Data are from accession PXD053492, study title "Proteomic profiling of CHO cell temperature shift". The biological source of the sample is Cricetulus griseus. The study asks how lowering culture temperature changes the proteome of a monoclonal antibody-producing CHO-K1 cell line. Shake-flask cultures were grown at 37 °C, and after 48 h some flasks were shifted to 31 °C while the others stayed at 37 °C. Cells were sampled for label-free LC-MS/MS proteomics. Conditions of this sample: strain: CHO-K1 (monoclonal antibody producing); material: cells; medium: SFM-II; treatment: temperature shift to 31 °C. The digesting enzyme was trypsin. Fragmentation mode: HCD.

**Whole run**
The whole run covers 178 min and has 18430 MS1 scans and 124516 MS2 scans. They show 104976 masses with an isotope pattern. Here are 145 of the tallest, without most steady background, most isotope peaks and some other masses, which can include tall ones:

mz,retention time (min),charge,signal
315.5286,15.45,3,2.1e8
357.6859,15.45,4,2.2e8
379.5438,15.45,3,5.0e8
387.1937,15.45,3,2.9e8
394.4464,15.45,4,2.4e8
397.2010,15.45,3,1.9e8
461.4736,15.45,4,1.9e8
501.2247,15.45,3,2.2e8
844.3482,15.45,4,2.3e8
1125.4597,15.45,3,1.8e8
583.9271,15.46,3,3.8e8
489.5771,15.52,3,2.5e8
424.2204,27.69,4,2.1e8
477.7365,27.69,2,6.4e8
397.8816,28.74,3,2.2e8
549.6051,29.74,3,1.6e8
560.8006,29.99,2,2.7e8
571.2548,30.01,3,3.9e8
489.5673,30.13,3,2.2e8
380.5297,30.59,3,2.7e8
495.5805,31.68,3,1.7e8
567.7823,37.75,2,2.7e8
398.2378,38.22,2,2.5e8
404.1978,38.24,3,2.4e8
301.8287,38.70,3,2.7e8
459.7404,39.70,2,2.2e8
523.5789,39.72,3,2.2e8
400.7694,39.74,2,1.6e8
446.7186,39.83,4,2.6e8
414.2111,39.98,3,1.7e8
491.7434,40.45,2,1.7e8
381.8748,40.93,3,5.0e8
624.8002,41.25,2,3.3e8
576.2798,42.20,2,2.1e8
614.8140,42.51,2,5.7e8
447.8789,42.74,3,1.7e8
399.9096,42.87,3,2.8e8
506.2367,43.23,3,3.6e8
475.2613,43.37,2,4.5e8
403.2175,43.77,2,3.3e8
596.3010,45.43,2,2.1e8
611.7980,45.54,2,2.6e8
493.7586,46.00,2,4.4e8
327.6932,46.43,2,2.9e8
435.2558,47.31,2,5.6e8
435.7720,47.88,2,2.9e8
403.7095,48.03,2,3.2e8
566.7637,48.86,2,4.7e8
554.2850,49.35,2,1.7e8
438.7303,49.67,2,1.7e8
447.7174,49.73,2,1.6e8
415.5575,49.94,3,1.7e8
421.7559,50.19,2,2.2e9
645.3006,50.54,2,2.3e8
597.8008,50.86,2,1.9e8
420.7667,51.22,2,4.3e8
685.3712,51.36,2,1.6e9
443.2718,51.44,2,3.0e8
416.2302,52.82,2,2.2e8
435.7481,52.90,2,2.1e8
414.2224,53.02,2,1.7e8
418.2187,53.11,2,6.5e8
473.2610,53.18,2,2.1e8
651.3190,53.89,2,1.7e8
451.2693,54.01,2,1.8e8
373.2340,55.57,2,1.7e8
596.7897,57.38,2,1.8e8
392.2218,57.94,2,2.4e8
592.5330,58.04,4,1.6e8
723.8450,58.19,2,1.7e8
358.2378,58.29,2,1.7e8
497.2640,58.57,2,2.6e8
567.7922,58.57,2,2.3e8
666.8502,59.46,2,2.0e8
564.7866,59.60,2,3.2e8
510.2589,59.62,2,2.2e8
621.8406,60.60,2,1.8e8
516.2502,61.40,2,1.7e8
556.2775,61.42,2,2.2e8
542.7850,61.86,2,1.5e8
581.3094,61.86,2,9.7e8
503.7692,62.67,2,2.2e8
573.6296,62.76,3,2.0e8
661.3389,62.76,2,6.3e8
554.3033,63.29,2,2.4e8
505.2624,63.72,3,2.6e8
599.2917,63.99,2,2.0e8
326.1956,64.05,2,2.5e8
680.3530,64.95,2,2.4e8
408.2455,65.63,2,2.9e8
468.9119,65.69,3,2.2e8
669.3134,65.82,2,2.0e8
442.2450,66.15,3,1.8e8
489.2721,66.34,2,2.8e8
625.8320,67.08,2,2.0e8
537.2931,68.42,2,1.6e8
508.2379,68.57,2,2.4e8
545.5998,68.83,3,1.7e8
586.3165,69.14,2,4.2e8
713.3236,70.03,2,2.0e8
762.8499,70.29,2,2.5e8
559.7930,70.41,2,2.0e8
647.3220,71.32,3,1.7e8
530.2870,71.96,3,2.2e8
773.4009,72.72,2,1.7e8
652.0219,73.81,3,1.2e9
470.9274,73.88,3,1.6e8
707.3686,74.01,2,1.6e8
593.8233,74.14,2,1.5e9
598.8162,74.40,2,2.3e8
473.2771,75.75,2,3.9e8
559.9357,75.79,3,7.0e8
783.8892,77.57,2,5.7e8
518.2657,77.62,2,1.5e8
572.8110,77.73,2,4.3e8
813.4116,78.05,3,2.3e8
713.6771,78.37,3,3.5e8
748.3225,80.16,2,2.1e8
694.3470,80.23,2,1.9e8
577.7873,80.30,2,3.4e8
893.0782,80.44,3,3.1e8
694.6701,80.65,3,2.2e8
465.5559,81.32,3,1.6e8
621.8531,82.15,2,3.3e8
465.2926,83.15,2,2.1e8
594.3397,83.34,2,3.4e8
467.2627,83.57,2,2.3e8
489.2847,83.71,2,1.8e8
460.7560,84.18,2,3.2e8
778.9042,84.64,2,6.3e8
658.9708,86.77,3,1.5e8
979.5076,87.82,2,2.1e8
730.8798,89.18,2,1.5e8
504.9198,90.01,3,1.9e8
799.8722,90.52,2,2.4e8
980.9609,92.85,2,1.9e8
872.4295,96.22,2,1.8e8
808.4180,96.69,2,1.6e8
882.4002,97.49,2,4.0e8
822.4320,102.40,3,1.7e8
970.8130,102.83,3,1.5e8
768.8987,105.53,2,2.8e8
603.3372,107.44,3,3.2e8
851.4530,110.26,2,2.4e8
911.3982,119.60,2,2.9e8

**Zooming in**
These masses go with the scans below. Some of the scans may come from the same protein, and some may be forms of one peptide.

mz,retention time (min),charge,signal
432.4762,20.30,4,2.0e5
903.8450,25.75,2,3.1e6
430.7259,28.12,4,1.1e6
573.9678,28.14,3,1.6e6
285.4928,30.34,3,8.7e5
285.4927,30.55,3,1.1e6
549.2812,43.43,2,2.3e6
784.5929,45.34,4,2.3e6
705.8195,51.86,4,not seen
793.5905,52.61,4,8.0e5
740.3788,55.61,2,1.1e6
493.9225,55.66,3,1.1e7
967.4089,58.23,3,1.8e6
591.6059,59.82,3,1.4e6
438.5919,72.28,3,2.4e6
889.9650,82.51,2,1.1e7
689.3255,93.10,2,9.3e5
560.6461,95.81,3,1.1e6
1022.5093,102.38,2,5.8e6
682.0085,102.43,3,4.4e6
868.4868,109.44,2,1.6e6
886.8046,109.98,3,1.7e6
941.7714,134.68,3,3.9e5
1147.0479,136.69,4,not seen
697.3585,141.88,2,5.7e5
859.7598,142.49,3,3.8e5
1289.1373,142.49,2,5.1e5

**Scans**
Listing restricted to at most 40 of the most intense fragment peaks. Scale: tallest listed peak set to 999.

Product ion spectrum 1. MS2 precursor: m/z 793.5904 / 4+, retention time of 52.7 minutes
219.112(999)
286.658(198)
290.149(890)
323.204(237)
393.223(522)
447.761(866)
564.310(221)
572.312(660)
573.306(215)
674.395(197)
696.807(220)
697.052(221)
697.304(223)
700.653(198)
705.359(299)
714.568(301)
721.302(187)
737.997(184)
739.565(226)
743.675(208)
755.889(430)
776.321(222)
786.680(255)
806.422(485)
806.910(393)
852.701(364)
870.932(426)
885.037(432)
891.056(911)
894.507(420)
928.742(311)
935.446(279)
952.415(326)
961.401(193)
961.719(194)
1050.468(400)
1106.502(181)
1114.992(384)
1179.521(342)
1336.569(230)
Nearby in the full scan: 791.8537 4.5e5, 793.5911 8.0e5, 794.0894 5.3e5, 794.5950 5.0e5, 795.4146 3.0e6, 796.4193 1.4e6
Likeliest peptide: FAALDS[Phospho]EEEDDEETTEEKEPPKPGKDR
Conf.: highly likely, 85%
Peak assignments:
| m/z | ion |
|---|---|
| 219.11 | b2 |
| 286.66 | y5++ |
| 290.15 | b3 |
| 323.20 | int(PPK) |
| 447.76 | y8++ |
| 572.31 | y5 |
| 700.65 | y18+++ |
| 705.36 | y12++ |
| 721.30 | y24++++ |
| 743.68 | y19+++ |
| 755.89 | y13++ |
| 786.68 | y20+++ |
| 806.42 | y14++ |
| 870.93 | y15++ |
| 894.51 | y8 |
| 935.45 | y16++ |
| 961.40 | b25+++ |
| 1050.47 | y18++ |
| 1106.50 | y19-NH3++ |
| 1114.99 | y19++ |
| 1179.52 | y20++ |

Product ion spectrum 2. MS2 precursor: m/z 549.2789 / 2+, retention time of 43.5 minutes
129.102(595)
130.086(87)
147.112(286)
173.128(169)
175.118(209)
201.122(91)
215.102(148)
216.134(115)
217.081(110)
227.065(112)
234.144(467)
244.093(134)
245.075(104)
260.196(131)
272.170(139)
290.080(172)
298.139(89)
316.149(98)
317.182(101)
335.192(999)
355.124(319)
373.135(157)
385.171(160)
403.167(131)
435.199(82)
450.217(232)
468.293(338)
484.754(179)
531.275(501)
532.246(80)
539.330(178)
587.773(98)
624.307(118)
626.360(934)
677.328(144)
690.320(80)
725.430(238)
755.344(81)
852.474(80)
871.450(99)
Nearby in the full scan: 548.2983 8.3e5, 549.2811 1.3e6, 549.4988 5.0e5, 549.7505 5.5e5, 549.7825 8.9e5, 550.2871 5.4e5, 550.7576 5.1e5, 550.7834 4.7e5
Likeliest peptide: EDQVSAPVPR
Conf.: almost certain, 99%
Peak assignments:
| m/z | ion |
|---|---|
| 175.12 | y1 |
| 217.08 | a2 |
| 227.07 | b2-H2O |
| 245.08 | b2 |
| 272.17 | y2 |
| 355.12 | b3-H2O |
| 373.14 | b3 |
| 468.29 | y4 |
| 484.75 | y9++ |
| 539.33 | y5 |
| 626.36 | y6 |
| 725.43 | y7 |

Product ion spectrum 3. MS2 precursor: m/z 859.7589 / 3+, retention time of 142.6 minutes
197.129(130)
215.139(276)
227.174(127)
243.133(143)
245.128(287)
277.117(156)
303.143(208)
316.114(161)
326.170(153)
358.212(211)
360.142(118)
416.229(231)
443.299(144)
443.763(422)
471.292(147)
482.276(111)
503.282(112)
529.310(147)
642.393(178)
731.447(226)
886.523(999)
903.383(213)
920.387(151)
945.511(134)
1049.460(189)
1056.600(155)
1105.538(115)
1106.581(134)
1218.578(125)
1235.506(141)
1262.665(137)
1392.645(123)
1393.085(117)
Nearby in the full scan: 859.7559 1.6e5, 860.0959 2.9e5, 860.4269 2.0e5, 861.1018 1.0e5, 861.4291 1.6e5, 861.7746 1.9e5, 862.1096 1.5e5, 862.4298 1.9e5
Likeliest peptide: EITFENGEELTEEGLPFLILFH
Conf.: highly likely, 90%
Peak assignments:
| m/z | ion |
|---|---|
| 215.14 | a2 |
| 227.17 | int(LI) |
| 243.13 | b2 |
| 245.13 | int(PF) |
| 277.12 | int(FE) |
| 303.14 | y2 |
| 316.11 | int(GEE) |
| 326.17 | b3-H2O |
| 358.21 | int(LPF) |
| 360.14 | int(TEE) |
| 416.23 | y3 |
| 443.76 | y7++ |
| 471.29 | int(LPFL) |
| 529.31 | y4 |
| 642.39 | y5 |
| 731.45 | int(PFLILF) |
| 886.52 | y7 |
| 903.38 | b8-NH3 |
| 920.39 | b8 |
| 1049.46 | b9 |

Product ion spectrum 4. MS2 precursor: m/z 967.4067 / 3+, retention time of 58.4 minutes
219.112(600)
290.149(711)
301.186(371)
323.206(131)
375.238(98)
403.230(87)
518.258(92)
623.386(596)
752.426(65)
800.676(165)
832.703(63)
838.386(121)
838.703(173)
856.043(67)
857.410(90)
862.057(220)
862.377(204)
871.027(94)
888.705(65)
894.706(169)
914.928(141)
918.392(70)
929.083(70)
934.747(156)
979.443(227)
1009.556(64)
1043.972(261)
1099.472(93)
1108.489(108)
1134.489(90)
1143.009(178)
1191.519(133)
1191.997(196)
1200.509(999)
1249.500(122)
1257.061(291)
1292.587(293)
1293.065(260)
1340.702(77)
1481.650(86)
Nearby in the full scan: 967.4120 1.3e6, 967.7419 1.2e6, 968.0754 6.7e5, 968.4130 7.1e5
Against scan 1, this peptide measures about 271.13 Da lighter. The peaks in common include that scan's b2 and b3. Shifted by that mass, divided by the ion's charge: scan 1's y5 to 301.19 (y3 here), y8 to 623.39 (y6 here), y19++ to 979.44 (y17++ here), y20++ to 1043.97 (y18++ here).
Likeliest peptide: FAALDS[Phospho]EEEDDEETTEEKEPPKPGK
Conf.: almost certain, 98%
Peak assignments:
| m/z | ion |
|---|---|
| 219.11 | b2 |
| 290.15 | b3 |
| 301.19 | y3 |
| 323.21 | int(PPK) |
| 375.24 | a4 |
| 403.23 | b4 |
| 518.26 | b5 |
| 623.39 | y6 |
| 752.43 | y7 |
| 857.41 | y15++ |
| 871.03 | y22+++ |
| 894.71 | y23+++ |
| 914.93 | y16++ |
| 918.39 | y24+++ |
| 934.75 | p-H3PO4+++ |
| 979.44 | y17++ |
| 1009.56 | y9 |
| 1043.97 | y18++ |
| 1099.47 | y19-H2O++ |
| 1108.49 | y19++ |
| 1143.01 | y20-H3PO4++ |
| 1192.00 | y20++ |
| 1200.51 | y21-H3PO4++ |
| 1249.50 | y21++ |
| 1257.06 | y22-H3PO4++ |
| 1340.70 | y12 |

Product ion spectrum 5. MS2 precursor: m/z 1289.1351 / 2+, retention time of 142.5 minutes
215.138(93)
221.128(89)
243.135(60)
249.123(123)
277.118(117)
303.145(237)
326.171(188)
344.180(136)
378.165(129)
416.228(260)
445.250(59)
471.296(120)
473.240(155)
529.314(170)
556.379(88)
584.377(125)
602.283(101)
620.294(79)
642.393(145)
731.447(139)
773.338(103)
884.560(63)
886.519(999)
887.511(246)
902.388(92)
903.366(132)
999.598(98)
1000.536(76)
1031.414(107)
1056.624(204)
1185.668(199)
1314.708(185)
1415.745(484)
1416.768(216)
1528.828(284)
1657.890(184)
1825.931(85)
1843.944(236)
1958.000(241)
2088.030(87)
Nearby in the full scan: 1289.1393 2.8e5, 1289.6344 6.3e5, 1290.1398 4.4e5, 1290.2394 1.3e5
Same neutral mass as scan 3, at another charge and at about the same time. Recurring here: scan 3's b2, y2, y3, y4, y5 and y7.
Likeliest peptide: EITFENGEELTEEGLPFLILFH
Conf.: almost certain, 99%
Peak assignments:
| m/z | ion |
|---|---|
| 215.14 | a2 |
| 221.13 | int(TF-CO) |
| 243.14 | b2 |
| 249.12 | int(TF) |
| 277.12 | int(FE) |
| 303.15 | y2 |
| 326.17 | b3-H2O |
| 344.18 | b3 |
| 378.17 | int(TFE) |
| 416.23 | y3 |
| 471.30 | int(LPFL) |
| 473.24 | b4-H2O |
| 529.31 | y4 |
| 584.38 | int(PFLIL) |
| 602.28 | b5-H2O |
| 620.29 | b5 |
| 642.39 | y5 |
| 731.45 | int(PFLILF) |
| 773.34 | b7-H2O |
| 886.52 | y7 |
| 902.39 | b8-H2O |
| 903.37 | b8-NH3 |
| 999.60 | y8 |
| 1031.41 | b9-H2O |
| 1056.62 | y9 |
| 1185.67 | y10 |
| 1314.71 | y11 |
| 1415.75 | y12 |
| 1528.83 | y13 |
| 1657.89 | y14 |
| 1825.93 | y16-H2O |
| 1843.94 | y16 |
| 1958.00 | y17 |

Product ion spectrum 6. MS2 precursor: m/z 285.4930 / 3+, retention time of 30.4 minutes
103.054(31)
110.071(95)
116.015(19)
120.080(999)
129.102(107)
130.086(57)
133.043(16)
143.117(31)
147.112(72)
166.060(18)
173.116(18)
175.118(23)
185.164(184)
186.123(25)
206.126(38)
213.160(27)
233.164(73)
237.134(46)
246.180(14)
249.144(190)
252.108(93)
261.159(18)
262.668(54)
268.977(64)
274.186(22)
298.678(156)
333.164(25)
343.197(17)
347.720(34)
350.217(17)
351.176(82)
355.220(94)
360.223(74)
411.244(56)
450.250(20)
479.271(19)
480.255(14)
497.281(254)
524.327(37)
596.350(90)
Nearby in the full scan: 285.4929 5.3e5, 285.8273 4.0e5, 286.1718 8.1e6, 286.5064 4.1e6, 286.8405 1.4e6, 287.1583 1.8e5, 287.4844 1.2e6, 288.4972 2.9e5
Likeliest peptide: C[Carbamidomethyl]GIIHVR
Conf.: highly likely, 90%
Peak assignments:
| m/z | ion |
|---|---|
| 110.07 | H immonium |
| 133.04 | a1 |
| 175.12 | y1 |
| 206.13 | y3++ |
| 262.67 | y4++ |
| 274.19 | y2 |
| 347.72 | y6++ |
| 411.24 | y3 |
| 524.33 | y4 |

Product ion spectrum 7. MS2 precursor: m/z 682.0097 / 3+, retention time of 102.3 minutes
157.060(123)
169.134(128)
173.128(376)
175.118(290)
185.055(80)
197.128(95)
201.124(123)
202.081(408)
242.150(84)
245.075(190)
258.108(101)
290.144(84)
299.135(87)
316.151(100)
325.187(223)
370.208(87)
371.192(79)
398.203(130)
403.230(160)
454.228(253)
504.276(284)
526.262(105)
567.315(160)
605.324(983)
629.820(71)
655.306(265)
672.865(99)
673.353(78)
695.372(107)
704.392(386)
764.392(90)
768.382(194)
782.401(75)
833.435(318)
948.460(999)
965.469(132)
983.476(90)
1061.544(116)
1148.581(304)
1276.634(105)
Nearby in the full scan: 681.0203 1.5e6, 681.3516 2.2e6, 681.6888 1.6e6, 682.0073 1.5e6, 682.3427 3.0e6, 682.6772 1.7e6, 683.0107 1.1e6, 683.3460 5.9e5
Likeliest peptide: SNPVQEIQSIDEVTTLDR
Conf.: almost certain, 99%
Peak assignments:
| m/z | ion |
|---|---|
| 169.13 | int(PV-CO) |
| 173.13 | int(SI-CO) |
| 175.12 | y1 |
| 185.06 | b2-NH3 |
| 197.13 | int(PV) |
| 201.12 | int(SI) |
| 202.08 | b2 |
| 242.15 | int(IQ) |
| 245.08 | int(DE) |
| 258.11 | int(QE) |
| 290.14 | y2 |
| 299.14 | b3 |
| 316.15 | int(SID) |
| 325.19 | int(PVQ) |
| 370.21 | a4 |
| 371.19 | int(QEI) |
| 398.20 | b4 |
| 403.23 | y3 |
| 454.23 | int(PVQE) |
| 504.28 | y4 |
| 526.26 | b5 |
| 567.32 | int(PVQEI) |
| 605.32 | y5 |
| 629.82 | y11-H2O++ |
| 655.31 | b6 |
| 695.37 | int(PVQEIQ) |
| 704.39 | y6 |
| 768.38 | b7 |
| 833.44 | y7 |
| 948.46 | y8 |
| 965.47 | b9-H2O |
| 983.48 | b9 |
| 1061.54 | y9 |
| 1148.58 | y10 |
| 1276.63 | y11 |

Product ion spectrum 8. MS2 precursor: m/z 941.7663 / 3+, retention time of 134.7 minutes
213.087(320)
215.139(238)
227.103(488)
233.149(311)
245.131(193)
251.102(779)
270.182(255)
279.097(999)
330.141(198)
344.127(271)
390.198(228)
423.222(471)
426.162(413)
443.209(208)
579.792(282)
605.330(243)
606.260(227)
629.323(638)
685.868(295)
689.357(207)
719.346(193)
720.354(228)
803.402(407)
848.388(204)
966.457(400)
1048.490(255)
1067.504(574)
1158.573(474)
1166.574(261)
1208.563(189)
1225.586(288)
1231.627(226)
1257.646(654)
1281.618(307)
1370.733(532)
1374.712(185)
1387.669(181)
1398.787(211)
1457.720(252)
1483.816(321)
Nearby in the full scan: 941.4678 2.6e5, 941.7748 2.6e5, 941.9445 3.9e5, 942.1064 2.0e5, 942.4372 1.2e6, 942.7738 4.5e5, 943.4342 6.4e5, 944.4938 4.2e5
Likeliest peptide: SVPDMVYLGSMTNFDVTYNWIQDK
Conf.: highly likely, 90%
Peak assignments:
| m/z | ion |
|---|---|
| 390.20 | y3 |
| 689.36 | y5 |
| 803.40 | y6 |
| 966.46 | y7 |
| 1067.50 | y8 |
| 1166.57 | y9 |
| 1281.62 | y10 |

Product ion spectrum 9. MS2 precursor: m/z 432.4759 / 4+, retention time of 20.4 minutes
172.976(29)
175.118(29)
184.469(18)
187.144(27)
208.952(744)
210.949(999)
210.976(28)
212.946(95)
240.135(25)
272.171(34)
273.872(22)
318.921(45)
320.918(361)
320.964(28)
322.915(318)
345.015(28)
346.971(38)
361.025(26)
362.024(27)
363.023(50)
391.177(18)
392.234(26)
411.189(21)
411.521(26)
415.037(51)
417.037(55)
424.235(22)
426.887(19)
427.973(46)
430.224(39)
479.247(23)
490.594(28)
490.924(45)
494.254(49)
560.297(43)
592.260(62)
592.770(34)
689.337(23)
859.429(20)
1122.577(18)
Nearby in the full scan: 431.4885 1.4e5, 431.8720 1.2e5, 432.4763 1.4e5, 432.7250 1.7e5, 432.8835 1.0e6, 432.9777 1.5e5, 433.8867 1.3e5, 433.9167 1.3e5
Likeliest peptide: EKPKDAAGAGLEC[Carbamidomethyl]KPR
Conf.: highly likely, 90%
Peak assignments:
| m/z | ion |
|---|---|
| 175.12 | y1 |
| 240.14 | b2-H2O |
| 272.17 | y2 |
| 427.97 | p-H2O++++ |
| 430.22 | y7++ |
| 494.25 | y9++ |
| 560.30 | y4 |
| 689.34 | y5 |

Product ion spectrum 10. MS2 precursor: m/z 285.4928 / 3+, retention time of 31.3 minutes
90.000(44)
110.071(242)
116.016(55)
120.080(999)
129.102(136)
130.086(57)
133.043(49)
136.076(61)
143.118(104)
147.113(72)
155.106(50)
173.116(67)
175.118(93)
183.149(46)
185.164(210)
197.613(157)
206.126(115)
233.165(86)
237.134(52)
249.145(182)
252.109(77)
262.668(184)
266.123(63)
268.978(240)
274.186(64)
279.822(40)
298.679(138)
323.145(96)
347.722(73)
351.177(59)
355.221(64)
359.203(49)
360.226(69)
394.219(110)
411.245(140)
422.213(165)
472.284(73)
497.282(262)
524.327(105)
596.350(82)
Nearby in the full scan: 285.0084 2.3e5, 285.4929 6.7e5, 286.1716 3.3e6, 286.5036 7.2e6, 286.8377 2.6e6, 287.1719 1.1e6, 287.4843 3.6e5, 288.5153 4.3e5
Same precursor as scan 6. The peaks in common include that scan's y1, y2, y3, y3++, y4, y4++ and y6++.
Likeliest peptide: C[Carbamidomethyl]GIIHVR
Conf.: almost certain, 99%
Peak assignments:
| m/z | ion |
|---|---|
| 110.07 | H immonium |
| 133.04 | a1 |
| 175.12 | y1 |
| 197.61 | y3-NH3++ |
| 206.13 | y3++ |
| 262.67 | y4++ |
| 274.19 | y2 |
| 347.72 | y6++ |
| 394.22 | y3-NH3 |
| 411.25 | y3 |
| 524.33 | y4 |

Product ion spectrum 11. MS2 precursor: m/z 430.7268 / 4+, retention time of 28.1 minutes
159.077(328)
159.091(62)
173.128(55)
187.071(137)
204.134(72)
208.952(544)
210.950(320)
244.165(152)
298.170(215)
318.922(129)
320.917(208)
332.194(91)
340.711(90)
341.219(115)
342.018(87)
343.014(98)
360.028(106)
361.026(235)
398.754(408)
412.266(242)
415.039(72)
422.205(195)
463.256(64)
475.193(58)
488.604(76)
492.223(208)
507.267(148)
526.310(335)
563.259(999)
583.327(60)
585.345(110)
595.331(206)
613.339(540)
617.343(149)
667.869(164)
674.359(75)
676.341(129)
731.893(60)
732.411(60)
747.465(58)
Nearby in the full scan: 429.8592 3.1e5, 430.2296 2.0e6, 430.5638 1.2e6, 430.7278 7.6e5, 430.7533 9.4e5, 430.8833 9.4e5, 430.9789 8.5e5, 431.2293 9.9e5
Likeliest peptide: DAAGAGLEC[Carbamidomethyl]KPRPLHK
Conf.: highly likely, 90%
Peak assignments:
| m/z | ion |
|---|---|
| 159.08 | a2 |
| 187.07 | b2 |
| 667.87 | y11++ |
| 731.89 | y13++ |
| 747.47 | y6 |

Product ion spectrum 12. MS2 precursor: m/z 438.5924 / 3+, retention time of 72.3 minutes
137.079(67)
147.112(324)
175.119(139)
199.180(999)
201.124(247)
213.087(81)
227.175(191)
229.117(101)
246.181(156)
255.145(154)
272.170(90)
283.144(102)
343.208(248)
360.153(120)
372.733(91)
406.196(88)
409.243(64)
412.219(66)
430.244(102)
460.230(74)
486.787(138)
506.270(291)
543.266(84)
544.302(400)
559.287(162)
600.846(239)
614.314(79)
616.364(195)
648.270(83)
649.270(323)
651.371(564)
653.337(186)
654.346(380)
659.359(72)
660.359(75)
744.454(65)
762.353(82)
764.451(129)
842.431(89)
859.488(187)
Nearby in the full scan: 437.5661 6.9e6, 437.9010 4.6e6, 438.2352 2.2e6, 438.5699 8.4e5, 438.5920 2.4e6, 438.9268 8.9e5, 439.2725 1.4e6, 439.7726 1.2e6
Likeliest peptide: LLDIDKADAIVK
Conf.: almost certain, 99%
Peak assignments:
| m/z | ion |
|---|---|
| 147.11 | y1 |
| 199.18 | a2 |
| 201.12 | int(LD-CO) |
| 227.18 | b2 |
| 229.12 | int(LD) |
| 246.18 | y2 |
| 372.73 | y7++ |
| 430.24 | y8++ |
| 486.79 | y9++ |
| 544.30 | y10++ |
| 600.85 | y11++ |
| 616.36 | y6 |
| 744.45 | y7 |
| 859.49 | y8 |

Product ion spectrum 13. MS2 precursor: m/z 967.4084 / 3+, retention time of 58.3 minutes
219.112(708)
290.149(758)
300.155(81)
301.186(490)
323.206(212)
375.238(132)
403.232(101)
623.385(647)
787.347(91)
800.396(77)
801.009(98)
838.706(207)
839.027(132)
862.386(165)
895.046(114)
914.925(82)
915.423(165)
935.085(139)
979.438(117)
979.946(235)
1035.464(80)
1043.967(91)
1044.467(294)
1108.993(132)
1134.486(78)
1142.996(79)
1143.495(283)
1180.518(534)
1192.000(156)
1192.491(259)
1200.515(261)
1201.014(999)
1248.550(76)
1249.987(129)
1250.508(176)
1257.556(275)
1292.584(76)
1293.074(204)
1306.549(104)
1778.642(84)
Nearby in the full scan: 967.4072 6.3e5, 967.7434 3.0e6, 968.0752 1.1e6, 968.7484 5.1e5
The same precursor as scan 4 and at about the same time. The peaks in common include scan 4's b2, b3, b4, y3, y6, y16++, y17++ and y18++.
Likeliest peptide: FAALDS[Phospho]EEEDDEETTEEKEPPKPGK
Conf.: highly likely, 85%
Peak assignments:
| m/z | ion |
|---|---|
| 219.11 | b2 |
| 290.15 | b3 |
| 300.16 | int(ALD) |
| 301.19 | y3 |
| 323.21 | int(PPK) |
| 375.24 | a4 |
| 403.23 | b4 |
| 623.39 | y6 |
| 914.93 | y16++ |
| 915.42 | y16++ isotope |
| 979.44 | y17++ |
| 979.95 | y17++ isotope |
| 1035.46 | y18-NH3++ |
| 1043.97 | y18++ |
| 1143.00 | y20-H3PO4++ |
| 1200.52 | y21-H3PO4++ |
| 1292.58 | y23-H3PO4++ |

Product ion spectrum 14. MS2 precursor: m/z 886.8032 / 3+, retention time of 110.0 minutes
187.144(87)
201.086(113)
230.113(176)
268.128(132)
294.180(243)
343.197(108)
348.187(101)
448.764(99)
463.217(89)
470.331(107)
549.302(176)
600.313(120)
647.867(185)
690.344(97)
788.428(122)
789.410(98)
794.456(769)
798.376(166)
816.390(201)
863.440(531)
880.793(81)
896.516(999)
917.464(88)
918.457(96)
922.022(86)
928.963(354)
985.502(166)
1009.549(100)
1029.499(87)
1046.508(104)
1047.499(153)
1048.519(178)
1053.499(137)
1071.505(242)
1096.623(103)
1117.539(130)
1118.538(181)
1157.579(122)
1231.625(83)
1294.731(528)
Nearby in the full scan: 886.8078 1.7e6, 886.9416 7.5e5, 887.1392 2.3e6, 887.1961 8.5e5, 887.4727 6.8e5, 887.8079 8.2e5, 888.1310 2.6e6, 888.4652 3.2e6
Likeliest peptide: TQLWASEPGTPPVPTSLPSQNPILK
Conf.: highly likely, 90%
Peak assignments:
| m/z | ion |
|---|---|
| 187.14 | y3++ |
| 230.11 | b2 |
| 294.18 | int(PPV) |
| 343.20 | b3 |
| 448.76 | y8++ |
| 470.33 | y4 |
| 549.30 | int(PGTPPV) |
| 600.31 | b5 |
| 647.87 | y12++ |
| 794.46 | y15++ |
| 798.38 | b7-H2O |
| 816.39 | b7 |
| 896.52 | y8 |
| 922.02 | y18++ |
| 1053.50 | b10-H2O |
| 1071.51 | b10 |
| 1096.62 | y10 |
| 1294.73 | y12 |
Likely also present: TIGTKPVAHIDQFTTDMLGSAELAEEVNLNGSGK, 4+, precursor 886.69. Ions: y4 348.19, y8 788.43, y9 917.46, y10 1046.51, y11 1117.54

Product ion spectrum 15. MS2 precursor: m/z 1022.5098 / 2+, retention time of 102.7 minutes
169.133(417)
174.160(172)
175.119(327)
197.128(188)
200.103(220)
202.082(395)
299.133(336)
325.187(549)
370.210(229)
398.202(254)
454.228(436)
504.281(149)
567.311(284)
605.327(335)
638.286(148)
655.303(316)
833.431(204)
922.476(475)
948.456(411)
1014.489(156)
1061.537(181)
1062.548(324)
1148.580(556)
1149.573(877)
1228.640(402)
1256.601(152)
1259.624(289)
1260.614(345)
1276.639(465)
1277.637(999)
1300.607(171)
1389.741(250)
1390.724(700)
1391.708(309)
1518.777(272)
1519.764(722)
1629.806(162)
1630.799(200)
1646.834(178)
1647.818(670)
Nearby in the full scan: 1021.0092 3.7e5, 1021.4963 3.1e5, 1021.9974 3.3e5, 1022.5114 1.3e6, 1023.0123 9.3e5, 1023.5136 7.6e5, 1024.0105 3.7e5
The same neutral mass as scan 7, at another charge and at about the same time. The peaks in common include that scan's y1, y4, y5, y7, y8, y9, y10 and y11.
Likeliest peptide: SNPVQEIQSIDEVTTLDR
Conf.: almost certain, 99%
Peak assignments:
| m/z | ion |
|---|---|
| 175.12 | y1 |
| 202.08 | b2 |
| 299.13 | b3 |
| 325.19 | int(PVQ) |
| 370.21 | a4 |
| 398.20 | b4 |
| 454.23 | int(PVQE) |
| 504.28 | y4 |
| 567.31 | int(PVQEI) |
| 605.33 | y5 |
| 638.29 | b6-NH3 |
| 655.30 | b6 |
| 833.43 | y7 |
| 948.46 | y8 |
| 1061.54 | y9 |
| 1148.58 | y10 |
| 1259.62 | y11-NH3 |
| 1276.64 | y11 |
| 1389.74 | y12 |
| 1518.78 | y13 |
| 1629.81 | y14-NH3 |
| 1630.80 | y14-NH3 isotope |
| 1646.83 | y14 |

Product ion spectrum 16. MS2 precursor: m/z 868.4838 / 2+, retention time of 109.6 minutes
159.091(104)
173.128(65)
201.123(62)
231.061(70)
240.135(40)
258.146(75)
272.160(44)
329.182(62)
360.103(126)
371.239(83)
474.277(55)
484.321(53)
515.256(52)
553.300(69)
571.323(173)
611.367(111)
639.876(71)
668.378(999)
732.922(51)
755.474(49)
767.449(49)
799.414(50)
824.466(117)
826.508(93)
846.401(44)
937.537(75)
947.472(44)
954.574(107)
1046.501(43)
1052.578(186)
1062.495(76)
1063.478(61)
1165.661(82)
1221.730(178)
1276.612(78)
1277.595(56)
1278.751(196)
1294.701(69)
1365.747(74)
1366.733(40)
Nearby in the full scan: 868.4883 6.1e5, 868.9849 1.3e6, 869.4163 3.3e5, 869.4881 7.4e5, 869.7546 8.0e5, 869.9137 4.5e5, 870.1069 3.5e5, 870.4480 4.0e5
Likeliest peptide: LGSIAEIDLGVPPPVMK
Conf.: almost certain, 99%
Peak assignments:
| m/z | ion |
|---|---|
| 240.14 | b3-H2O |
| 258.15 | b3 |
| 329.18 | int(GSIA) |
| 474.28 | y4 |
| 553.30 | b6-H2O |
| 571.32 | y5 |
| 668.38 | y6 |
| 767.45 | y7 |
| 799.41 | b8 |
| 824.47 | y8 |
| 937.54 | y9 |
| 1052.58 | y10 |
| 1165.66 | b12 |
| 1294.70 | y12 |
| 1365.75 | y13 |
Likely also present: SLAWGPGLQATAVLPVR, 2+, precursor 868.49. Ions: b2 201.12, b3 272.16, y3 371.24, y4 484.32, b5 515.26, y7 755.47, y8 826.51, y9 954.57, y12 1221.73, y13 1278.75

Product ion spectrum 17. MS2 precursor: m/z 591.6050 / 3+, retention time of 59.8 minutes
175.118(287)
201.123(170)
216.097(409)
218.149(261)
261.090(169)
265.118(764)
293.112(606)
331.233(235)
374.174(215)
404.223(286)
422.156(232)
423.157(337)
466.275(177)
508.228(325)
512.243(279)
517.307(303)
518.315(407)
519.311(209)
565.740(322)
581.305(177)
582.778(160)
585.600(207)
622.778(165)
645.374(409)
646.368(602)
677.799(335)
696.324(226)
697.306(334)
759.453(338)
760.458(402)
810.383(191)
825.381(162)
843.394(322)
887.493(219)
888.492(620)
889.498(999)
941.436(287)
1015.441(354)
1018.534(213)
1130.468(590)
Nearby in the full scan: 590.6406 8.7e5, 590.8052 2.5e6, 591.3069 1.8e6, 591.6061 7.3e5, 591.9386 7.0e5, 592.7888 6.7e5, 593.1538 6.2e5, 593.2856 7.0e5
Likeliest peptide: QSVSQIDGDFDDYKR
Conf.: almost certain, 99%
Peak assignments:
| m/z | ion |
|---|---|
| 175.12 | y1 |
| 216.10 | b2 |
| 466.28 | y3 |
| 508.23 | y8++ |
| 512.24 | b5-H2O |
| 565.74 | y9++ |
| 581.31 | y4 |
| 585.60 | p-H2O+++ |
| 677.80 | y11-NH3++ |
| 696.32 | y5 |
| 825.38 | y6-H2O |
| 843.39 | y6 |
| 1015.44 | y8 |
| 1130.47 | y9 |

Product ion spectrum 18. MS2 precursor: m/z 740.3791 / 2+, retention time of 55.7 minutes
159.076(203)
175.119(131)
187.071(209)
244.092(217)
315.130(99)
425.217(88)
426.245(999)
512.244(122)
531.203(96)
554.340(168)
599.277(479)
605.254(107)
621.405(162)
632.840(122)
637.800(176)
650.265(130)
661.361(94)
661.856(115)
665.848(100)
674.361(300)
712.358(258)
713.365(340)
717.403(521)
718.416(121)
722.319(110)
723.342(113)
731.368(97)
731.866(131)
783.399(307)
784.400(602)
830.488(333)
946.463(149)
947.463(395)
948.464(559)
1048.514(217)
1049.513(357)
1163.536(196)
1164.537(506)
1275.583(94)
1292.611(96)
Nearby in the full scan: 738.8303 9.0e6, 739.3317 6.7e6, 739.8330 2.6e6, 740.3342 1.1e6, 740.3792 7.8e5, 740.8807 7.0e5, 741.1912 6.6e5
Likeliest peptide: YSGDNLIYKPPGR
Conf.: highly likely, 90%
Peak assignments:
| m/z | ion |
|---|---|
| 175.12 | y1 |
| 426.25 | y4 |
| 554.34 | y5 |
| 717.40 | y6 |
| 731.87 | p-NH3++ |
| 830.49 | y7 |
Likely also present: GEQDTYAISSYSR, 2+, precursor 738.84. Ions: b2 187.07, b3 315.13, y4 512.24, b5 531.20, y5 599.28, y6 712.36, y7 783.40, y8 946.46

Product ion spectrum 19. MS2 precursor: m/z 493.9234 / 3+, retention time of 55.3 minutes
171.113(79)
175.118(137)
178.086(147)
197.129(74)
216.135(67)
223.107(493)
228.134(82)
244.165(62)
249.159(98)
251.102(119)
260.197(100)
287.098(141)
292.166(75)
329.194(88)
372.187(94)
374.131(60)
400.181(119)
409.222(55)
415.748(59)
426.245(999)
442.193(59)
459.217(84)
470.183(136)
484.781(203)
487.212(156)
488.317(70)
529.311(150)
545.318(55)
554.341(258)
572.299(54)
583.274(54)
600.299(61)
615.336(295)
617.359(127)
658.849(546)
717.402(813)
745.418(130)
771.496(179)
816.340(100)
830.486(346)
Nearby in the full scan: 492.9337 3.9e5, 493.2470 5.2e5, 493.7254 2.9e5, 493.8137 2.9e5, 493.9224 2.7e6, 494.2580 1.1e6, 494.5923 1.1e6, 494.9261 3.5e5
Same neutral mass as scan 18, at another charge and at about the same time. Recurring here: that scan's y1, y4, y5, y6 and y7.
Likeliest peptide: YSGDNLIYKPPGR
Conf.: almost certain, 99%
Peak assignments:
| m/z | ion |
|---|---|
| 175.12 | y1 |
| 223.11 | a2 |
| 228.13 | int(NL) |
| 251.10 | b2 |
| 287.10 | int(GDN) |
| 292.17 | int(YK) |
| 329.19 | y3 |
| 374.13 | int(SGDN) |
| 400.18 | int(GDNL) |
| 409.22 | y4-NH3 |
| 415.75 | y7++ |
| 426.25 | y4 |
| 529.31 | y9++ |
| 554.34 | y5 |
| 615.34 | y11++ |
| 658.85 | y12++ |
| 717.40 | y6 |
| 830.49 | y7 |

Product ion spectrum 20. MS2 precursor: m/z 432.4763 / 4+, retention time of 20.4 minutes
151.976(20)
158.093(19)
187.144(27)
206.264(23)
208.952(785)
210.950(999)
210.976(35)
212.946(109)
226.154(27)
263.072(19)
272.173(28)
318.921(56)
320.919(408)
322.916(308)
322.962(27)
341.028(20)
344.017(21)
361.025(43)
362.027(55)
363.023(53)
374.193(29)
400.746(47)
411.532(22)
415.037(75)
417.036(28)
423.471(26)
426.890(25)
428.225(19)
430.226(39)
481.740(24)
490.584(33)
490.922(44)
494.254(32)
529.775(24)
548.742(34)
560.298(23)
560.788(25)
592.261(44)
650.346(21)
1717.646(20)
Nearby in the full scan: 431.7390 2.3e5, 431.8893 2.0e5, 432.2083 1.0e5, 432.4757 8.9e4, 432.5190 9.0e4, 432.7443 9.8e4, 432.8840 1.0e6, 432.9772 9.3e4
The same precursor as scan 9 and at about the same time. The peaks in common include that scan's y2, y4, y7++ and y9++.
Likeliest peptide: EKPKDAAGAGLEC[Carbamidomethyl]KPR
Conf.: highly likely, 90%
Peak assignments:
| m/z | ion |
|---|---|
| 158.09 | y1-NH3 |
| 272.17 | y2 |
| 428.23 | p-NH3++++ |
| 430.23 | y7++ |
| 490.58 | y14+++ |
| 490.92 | y14+++ isotope |
| 494.25 | y9++ |
| 529.78 | y10++ |
| 560.30 | y4 |

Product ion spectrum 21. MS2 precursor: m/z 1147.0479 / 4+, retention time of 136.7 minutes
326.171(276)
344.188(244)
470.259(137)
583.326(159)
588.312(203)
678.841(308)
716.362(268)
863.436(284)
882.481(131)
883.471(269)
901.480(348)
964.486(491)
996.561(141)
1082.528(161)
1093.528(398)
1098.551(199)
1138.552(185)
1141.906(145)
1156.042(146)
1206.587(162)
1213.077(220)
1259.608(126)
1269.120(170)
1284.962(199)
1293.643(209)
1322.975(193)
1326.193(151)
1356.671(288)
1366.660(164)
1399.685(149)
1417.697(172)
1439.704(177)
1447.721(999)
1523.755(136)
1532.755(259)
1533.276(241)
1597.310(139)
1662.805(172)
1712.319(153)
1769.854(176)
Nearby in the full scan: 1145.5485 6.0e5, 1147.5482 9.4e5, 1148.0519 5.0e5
Likeliest peptide: EITFENGEELTEEGLPFLILFHMKEDTESLETFQNEVAR
Conf.: highly likely, 90%
Peak assignments:
| m/z | ion |
|---|---|
| 326.17 | b3-H2O |
| 344.19 | b3 |
| 588.31 | y5 |
| 716.36 | y6 |
| 863.44 | y7 |
| 964.49 | y8 |
| 1093.53 | y9 |
| 1141.91 | y29+++ |
| 1156.04 | y19++ |
| 1269.12 | y21++ |
| 1293.64 | y11 |
| 1447.72 | y24++ |
| 1523.76 | y13 |
| 1532.76 | y26++ |
| 1597.31 | y27++ |
| 1712.32 | y29++ |

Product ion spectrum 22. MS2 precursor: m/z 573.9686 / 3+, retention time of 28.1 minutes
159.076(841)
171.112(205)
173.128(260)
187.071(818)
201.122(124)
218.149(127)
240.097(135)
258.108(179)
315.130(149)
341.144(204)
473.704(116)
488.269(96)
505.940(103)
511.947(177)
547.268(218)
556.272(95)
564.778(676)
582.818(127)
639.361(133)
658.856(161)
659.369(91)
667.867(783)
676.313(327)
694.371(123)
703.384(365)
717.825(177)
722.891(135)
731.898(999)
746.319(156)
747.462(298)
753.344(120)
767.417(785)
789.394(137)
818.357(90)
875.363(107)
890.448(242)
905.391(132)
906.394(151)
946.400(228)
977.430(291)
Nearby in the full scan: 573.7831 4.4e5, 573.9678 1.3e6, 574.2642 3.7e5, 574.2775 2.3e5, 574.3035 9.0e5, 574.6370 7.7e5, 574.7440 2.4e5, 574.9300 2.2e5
Same neutral mass as scan 11, in a different charge state and at about the same time. Shared peaks include that scan's b2, y6, y11++ and y13++.
Likeliest peptide: DAAGAGLEC[Carbamidomethyl]KPRPLHK
Conf.: highly likely, 90%
Peak assignments:
| m/z | ion |
|---|---|
| 159.08 | a2 |
| 171.11 | int(GL) |
| 187.07 | b2 |
| 240.10 | b3-H2O |
| 258.11 | b3 |
| 315.13 | b4 |
| 488.27 | y13+++ |
| 511.95 | y14+++ |
| 556.27 | b7 |
| 582.82 | y9++ |
| 639.36 | y10++ |
| 658.86 | y11-H2O++ |
| 667.87 | y11++ |
| 703.38 | y12++ |
| 722.89 | y13-H2O++ |
| 731.90 | y13++ |
| 747.46 | y6 |
| 767.42 | y14++ |

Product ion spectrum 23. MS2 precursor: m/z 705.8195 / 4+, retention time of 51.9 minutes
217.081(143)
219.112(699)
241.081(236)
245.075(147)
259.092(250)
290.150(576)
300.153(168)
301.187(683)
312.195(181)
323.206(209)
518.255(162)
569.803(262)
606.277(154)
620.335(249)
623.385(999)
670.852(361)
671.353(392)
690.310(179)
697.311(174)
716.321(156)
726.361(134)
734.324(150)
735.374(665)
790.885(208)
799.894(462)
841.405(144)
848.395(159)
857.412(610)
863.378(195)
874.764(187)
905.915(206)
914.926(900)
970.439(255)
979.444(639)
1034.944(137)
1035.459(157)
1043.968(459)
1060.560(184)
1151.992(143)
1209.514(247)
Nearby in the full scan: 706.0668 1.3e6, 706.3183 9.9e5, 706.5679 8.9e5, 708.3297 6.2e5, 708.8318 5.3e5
Compared with scan 4, the neutral mass is about 79.95 Da lighter. Shared peaks include scan 4's b3, b5, y3, y6, y15++, y16++, y17++ and y18++. Shifted by that mass, divided by the ion's charge: that scan's y21++ to 1209.51.
Likeliest peptide: FAALDSEEEDDEETTEEKEPPKPGK
Conf.: almost certain, 99%
Peak assignments:
| m/z | ion |
|---|---|
| 217.08 | int(SE) |
| 219.11 | b2 |
| 241.08 | int(EE-H2O) |
| 245.08 | int(ED) |
| 259.09 | int(EE) |
| 290.15 | b3 |
| 300.15 | int(ALD) |
| 301.19 | y3 |
| 312.20 | y6++ |
| 323.21 | int(PPK) |
| 518.26 | b5 |
| 569.80 | y10++ |
| 620.34 | y11++ |
| 623.39 | y6 |
| 670.85 | y12++ |
| 671.35 | y12++ isotope |
| 716.32 | b7-H2O |
| 726.36 | y13-H2O++ |
| 734.32 | b7 |
| 735.37 | y13++ |
| 790.89 | y14-H2O++ |
| 799.89 | y14++ |
| 848.40 | y15-H2O++ |
| 857.41 | y15++ |
| 863.38 | b8 |
| 905.92 | y16-H2O++ |
| 914.93 | y16++ |
| 970.44 | y17-H2O++ |
| 979.44 | y17++ |
| 1034.94 | y18-H2O++ |
| 1035.46 | y18-NH3++ |
| 1043.97 | y18++ |
| 1151.99 | y20++ |
| 1209.51 | y21++ |

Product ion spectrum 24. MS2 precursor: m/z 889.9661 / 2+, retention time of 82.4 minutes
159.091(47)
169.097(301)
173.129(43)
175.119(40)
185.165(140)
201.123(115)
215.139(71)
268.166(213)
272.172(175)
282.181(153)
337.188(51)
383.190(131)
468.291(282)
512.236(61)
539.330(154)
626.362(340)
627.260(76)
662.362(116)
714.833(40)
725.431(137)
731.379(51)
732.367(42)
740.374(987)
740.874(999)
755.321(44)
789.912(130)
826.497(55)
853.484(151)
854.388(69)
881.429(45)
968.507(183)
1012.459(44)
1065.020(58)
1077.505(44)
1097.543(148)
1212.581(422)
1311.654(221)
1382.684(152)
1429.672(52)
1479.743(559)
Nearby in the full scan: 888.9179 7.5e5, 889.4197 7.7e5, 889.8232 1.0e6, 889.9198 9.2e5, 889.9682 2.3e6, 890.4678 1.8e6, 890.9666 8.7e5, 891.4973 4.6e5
Against scan 2, this peptide measures about 681.37 Da heavier. The peaks in common include that scan's y1, y2, y5, y6 and y7.
Likeliest peptide: LSVPAVDEDQVSAPVPR
Conf.: almost certain, 99%
Peak assignments:
| m/z | ion |
|---|---|
| 169.10 | int(PA) |
| 173.13 | a2 |
| 175.12 | y1 |
| 201.12 | b2 |
| 268.17 | int(VPA) |
| 272.17 | y2 |
| 282.18 | b3-H2O |
| 383.19 | int(PAVD) |
| 512.24 | int(PAVDE) |
| 539.33 | y5 |
| 626.36 | y6 |
| 627.26 | int(PAVDED) |
| 725.43 | y7 |
| 731.38 | y14-H2O++ |
| 740.37 | y14++ |
| 740.87 | y14++ isotope |
| 789.91 | y15++ |
| 853.48 | y8 |
| 968.51 | y9 |
| 1097.54 | y10 |
| 1212.58 | y11 |
| 1311.65 | b13 |
| 1382.68 | y13 |
| 1479.74 | y14 |

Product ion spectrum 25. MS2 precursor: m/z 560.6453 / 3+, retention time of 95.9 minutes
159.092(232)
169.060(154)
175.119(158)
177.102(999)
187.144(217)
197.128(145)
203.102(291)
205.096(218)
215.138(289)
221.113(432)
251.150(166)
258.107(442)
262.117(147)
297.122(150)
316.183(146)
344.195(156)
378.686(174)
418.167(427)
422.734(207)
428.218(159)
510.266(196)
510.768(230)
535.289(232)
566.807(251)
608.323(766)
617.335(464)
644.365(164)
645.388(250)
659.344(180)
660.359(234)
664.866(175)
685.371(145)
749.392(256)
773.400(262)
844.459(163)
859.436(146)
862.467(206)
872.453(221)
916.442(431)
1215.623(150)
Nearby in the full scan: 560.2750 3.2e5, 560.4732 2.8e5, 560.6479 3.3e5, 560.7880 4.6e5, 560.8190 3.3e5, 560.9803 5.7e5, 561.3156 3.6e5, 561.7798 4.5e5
Likeliest peptide: unassigned

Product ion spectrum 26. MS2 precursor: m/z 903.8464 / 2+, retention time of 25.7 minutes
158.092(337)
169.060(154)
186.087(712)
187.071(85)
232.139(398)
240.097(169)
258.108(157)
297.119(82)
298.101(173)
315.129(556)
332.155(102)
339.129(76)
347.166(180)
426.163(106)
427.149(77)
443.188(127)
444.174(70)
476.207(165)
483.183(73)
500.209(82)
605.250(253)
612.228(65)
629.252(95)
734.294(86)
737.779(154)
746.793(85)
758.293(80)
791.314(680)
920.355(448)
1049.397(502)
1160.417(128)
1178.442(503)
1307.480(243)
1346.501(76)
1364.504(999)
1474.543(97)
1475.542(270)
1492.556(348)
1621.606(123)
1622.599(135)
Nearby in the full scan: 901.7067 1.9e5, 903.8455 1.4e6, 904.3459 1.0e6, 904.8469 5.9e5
Likeliest peptide: NAEQGEEEEGEEEDGR
Conf.: almost certain, 99%
Peak assignments:
| m/z | ion |
|---|---|
| 158.09 | a2 |
| 169.06 | b2-NH3 |
| 186.09 | b2 |
| 187.07 | int(GE) |
| 232.14 | y2 |
| 240.10 | int(EQ-H2O) |
| 258.11 | int(EQ) |
| 297.12 | b3-H2O |
| 298.10 | b3-NH3 |
| 315.13 | b3 |
| 347.17 | y3 |
| 426.16 | b4-NH3 |
| 443.19 | b4 |
| 444.17 | int(EQGE) |
| 476.21 | y4 |
| 483.18 | b5-NH3 |
| 500.21 | b5 |
| 605.25 | y5 |
| 612.23 | b6-NH3 |
| 629.25 | b6 |
| 734.29 | y6 |
| 737.78 | y13-H2O++ |
| 758.29 | b7 |
| 791.31 | y7 |
| 920.36 | y8 |
| 1049.40 | y9 |
| 1178.44 | y10 |
| 1307.48 | y11 |
| 1346.50 | y12-H2O |
| 1364.50 | y12 |
| 1474.54 | y13-H2O |
| 1475.54 | y13-NH3 |
| 1492.56 | y13 |
| 1621.61 | y14 |
| 1622.60 | y14 isotope |

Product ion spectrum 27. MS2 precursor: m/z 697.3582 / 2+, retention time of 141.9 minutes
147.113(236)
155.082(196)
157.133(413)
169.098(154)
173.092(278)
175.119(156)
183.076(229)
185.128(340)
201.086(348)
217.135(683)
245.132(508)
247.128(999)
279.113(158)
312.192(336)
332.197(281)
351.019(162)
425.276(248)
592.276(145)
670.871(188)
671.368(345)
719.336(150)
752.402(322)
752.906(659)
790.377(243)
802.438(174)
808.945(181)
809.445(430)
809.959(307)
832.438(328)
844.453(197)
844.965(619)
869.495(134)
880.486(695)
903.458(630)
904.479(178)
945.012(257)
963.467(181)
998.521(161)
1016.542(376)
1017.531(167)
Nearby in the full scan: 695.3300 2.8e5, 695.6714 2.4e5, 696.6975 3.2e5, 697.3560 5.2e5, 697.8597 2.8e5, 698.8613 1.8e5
Likeliest peptide: ALFMEPTLLMLD
Conf.: almost certain, 99%
Peak assignments:
| m/z | ion |
|---|---|
| 157.13 | a2 |
| 185.13 | b2 |
| 247.13 | y2 |
| 312.19 | int(PTL) |
| 332.20 | b3 |
| 425.28 | int(PTLL) |
| 592.28 | b5 |
| 790.38 | b7 |
| 802.44 | y7 |
| 903.46 | b8 |
| 998.52 | b9-H2O |
| 1016.54 | b9 |

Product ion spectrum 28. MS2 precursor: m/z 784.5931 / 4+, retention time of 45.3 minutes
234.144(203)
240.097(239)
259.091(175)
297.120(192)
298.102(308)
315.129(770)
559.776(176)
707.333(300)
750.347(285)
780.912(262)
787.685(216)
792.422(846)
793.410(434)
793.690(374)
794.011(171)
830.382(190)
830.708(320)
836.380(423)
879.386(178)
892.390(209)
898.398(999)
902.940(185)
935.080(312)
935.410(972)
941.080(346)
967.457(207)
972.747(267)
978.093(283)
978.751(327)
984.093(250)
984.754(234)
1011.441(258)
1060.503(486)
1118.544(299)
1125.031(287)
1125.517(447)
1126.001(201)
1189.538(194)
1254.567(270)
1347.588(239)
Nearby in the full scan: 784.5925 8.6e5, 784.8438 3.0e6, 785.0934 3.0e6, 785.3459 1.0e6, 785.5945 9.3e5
Likeliest peptide: NAEQGEEEEGEEEDGRTKPNDPYANLSK
Conf.: almost certain, 99%
Peak assignments:
| m/z | ion |
|---|---|
| 234.14 | y2 |
| 259.09 | int(EE) |
| 297.12 | b3-H2O |
| 298.10 | b3-NH3 |
| 315.13 | b3 |
| 559.78 | y10++ |
| 707.33 | y19+++ |
| 750.35 | y20+++ |
| 780.91 | y14++ |
| 792.42 | y7 |
| 836.38 | y22+++ |
| 879.39 | y23+++ |
| 898.40 | y24+++ |
| 902.94 | y16++ |
| 941.08 | y25+++ |
| 967.46 | y17++ |
| 984.09 | y26+++ |
| 1060.50 | y19++ |
| 1118.54 | y10 |
| 1125.03 | y20++ |
| 1189.54 | y21++ |

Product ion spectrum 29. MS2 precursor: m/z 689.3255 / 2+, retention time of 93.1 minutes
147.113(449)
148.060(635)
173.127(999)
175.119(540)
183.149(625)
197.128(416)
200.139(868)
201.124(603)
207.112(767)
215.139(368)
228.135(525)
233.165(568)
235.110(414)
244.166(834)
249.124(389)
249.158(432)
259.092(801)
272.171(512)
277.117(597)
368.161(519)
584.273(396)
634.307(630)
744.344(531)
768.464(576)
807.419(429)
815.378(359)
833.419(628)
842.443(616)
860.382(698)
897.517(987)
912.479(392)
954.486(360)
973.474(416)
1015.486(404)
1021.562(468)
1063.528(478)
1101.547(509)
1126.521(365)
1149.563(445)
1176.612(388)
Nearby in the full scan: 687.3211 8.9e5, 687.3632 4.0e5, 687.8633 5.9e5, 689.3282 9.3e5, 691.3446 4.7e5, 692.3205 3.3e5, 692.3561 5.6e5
Likeliest peptide: FSQMLHPIFEE
Conf.: almost certain, 99%
Peak assignments:
| m/z | ion |
|---|---|
| 148.06 | y1 |
| 207.11 | a2 |
| 235.11 | b2 |
| 259.09 | y2-H2O |
| 634.31 | y5 |
| 744.34 | b6 |
| 954.49 | b8 |
| 1015.49 | y8 |
| 1101.55 | b9 |
| 1126.52 | y9-NH3 |

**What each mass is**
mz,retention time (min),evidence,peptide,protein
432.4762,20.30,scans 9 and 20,EKPKDAAGAGLEC[Carbamidomethyl]KPR,Srrt
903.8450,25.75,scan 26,NAEQGEEEEGEEEDGR,Abcf1
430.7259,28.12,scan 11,DAAGAGLEC[Carbamidomethyl]KPRPLHK,Srrt
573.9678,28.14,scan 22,DAAGAGLEC[Carbamidomethyl]KPRPLHK,Srrt
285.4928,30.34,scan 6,C[Carbamidomethyl]GIIHVR,Srrt
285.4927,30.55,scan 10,C[Carbamidomethyl]GIIHVR,Srrt
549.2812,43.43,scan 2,EDQVSAPVPR,Abcf1
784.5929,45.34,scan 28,NAEQGEEEEGEEEDGRTKPNDPYANLSK,Abcf1
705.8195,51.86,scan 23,FAALDSEEEDDEETTEEKEPPKPGK,Abcf1
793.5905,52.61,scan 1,FAALDS[Phospho]EEEDDEETTEEKEPPKPGKDR,Abcf1
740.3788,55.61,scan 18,YSGDNLIYKPPGR,Erp44
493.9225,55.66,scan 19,YSGDNLIYKPPGR,Erp44
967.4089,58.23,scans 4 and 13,FAALDS[Phospho]EEEDDEETTEEKEPPKPGK,Abcf1
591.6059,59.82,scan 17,QSVSQIDGDFDDYKR,Abcf1
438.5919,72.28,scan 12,LLDIDKADAIVK,Srrt
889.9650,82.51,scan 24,LSVPAVDEDQVSAPVPR,Abcf1
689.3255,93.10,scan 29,FSQMLHPIFEE,Erp44
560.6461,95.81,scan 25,no label,-
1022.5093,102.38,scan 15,SNPVQEIQSIDEVTTLDR,Erp44
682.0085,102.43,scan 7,SNPVQEIQSIDEVTTLDR,Erp44
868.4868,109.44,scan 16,LGSIAEIDLGVPPPVMK,Srrt
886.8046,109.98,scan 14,TQLWASEPGTPPVPTSLPSQNPILK,Srrt
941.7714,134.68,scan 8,SVPDMVYLGSMTNFDVTYNWIQDK,Erp44
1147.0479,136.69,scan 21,EITFENGEELTEEGLPFLILFHMKEDTESLETFQNEVAR,Erp44
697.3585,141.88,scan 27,ALFMEPTLLMLD,Abcf1
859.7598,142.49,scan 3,EITFENGEELTEEGLPFLILFH,Erp44
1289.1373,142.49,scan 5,EITFENGEELTEEGLPFLILFH,Erp44

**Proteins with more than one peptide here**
- Scans 1, 2, 4, 13, 17, 23, 24, 26, 27 and 28: 8 peptides of ATP-binding cassette sub-family F member 1 (Abcf1, A0A9J7J6T0). These scans cover residues 105-121, 195-221, 226-253, 463-474 and 813-827 of its 843 residues.
- Scans 3, 5, 7, 8, 15, 18, 19, 21 and 29: 6 peptides of Endoplasmic reticulum resident protein 44 (Erp44, A0A8C2MU28). These scans cover residues 60-70, 141-158, 204-240 and 247-285 of its 406 residues.
- Scans 6, 9, 10, 11, 12, 14, 16, 20 and 22: 6 peptides of Serrate RNA effector molecule homolog (Srrt, A0A8C2QCB9). These scans cover residues 134-150, 237-248, 401-420, 536-560 and 641-647 of its 879 residues.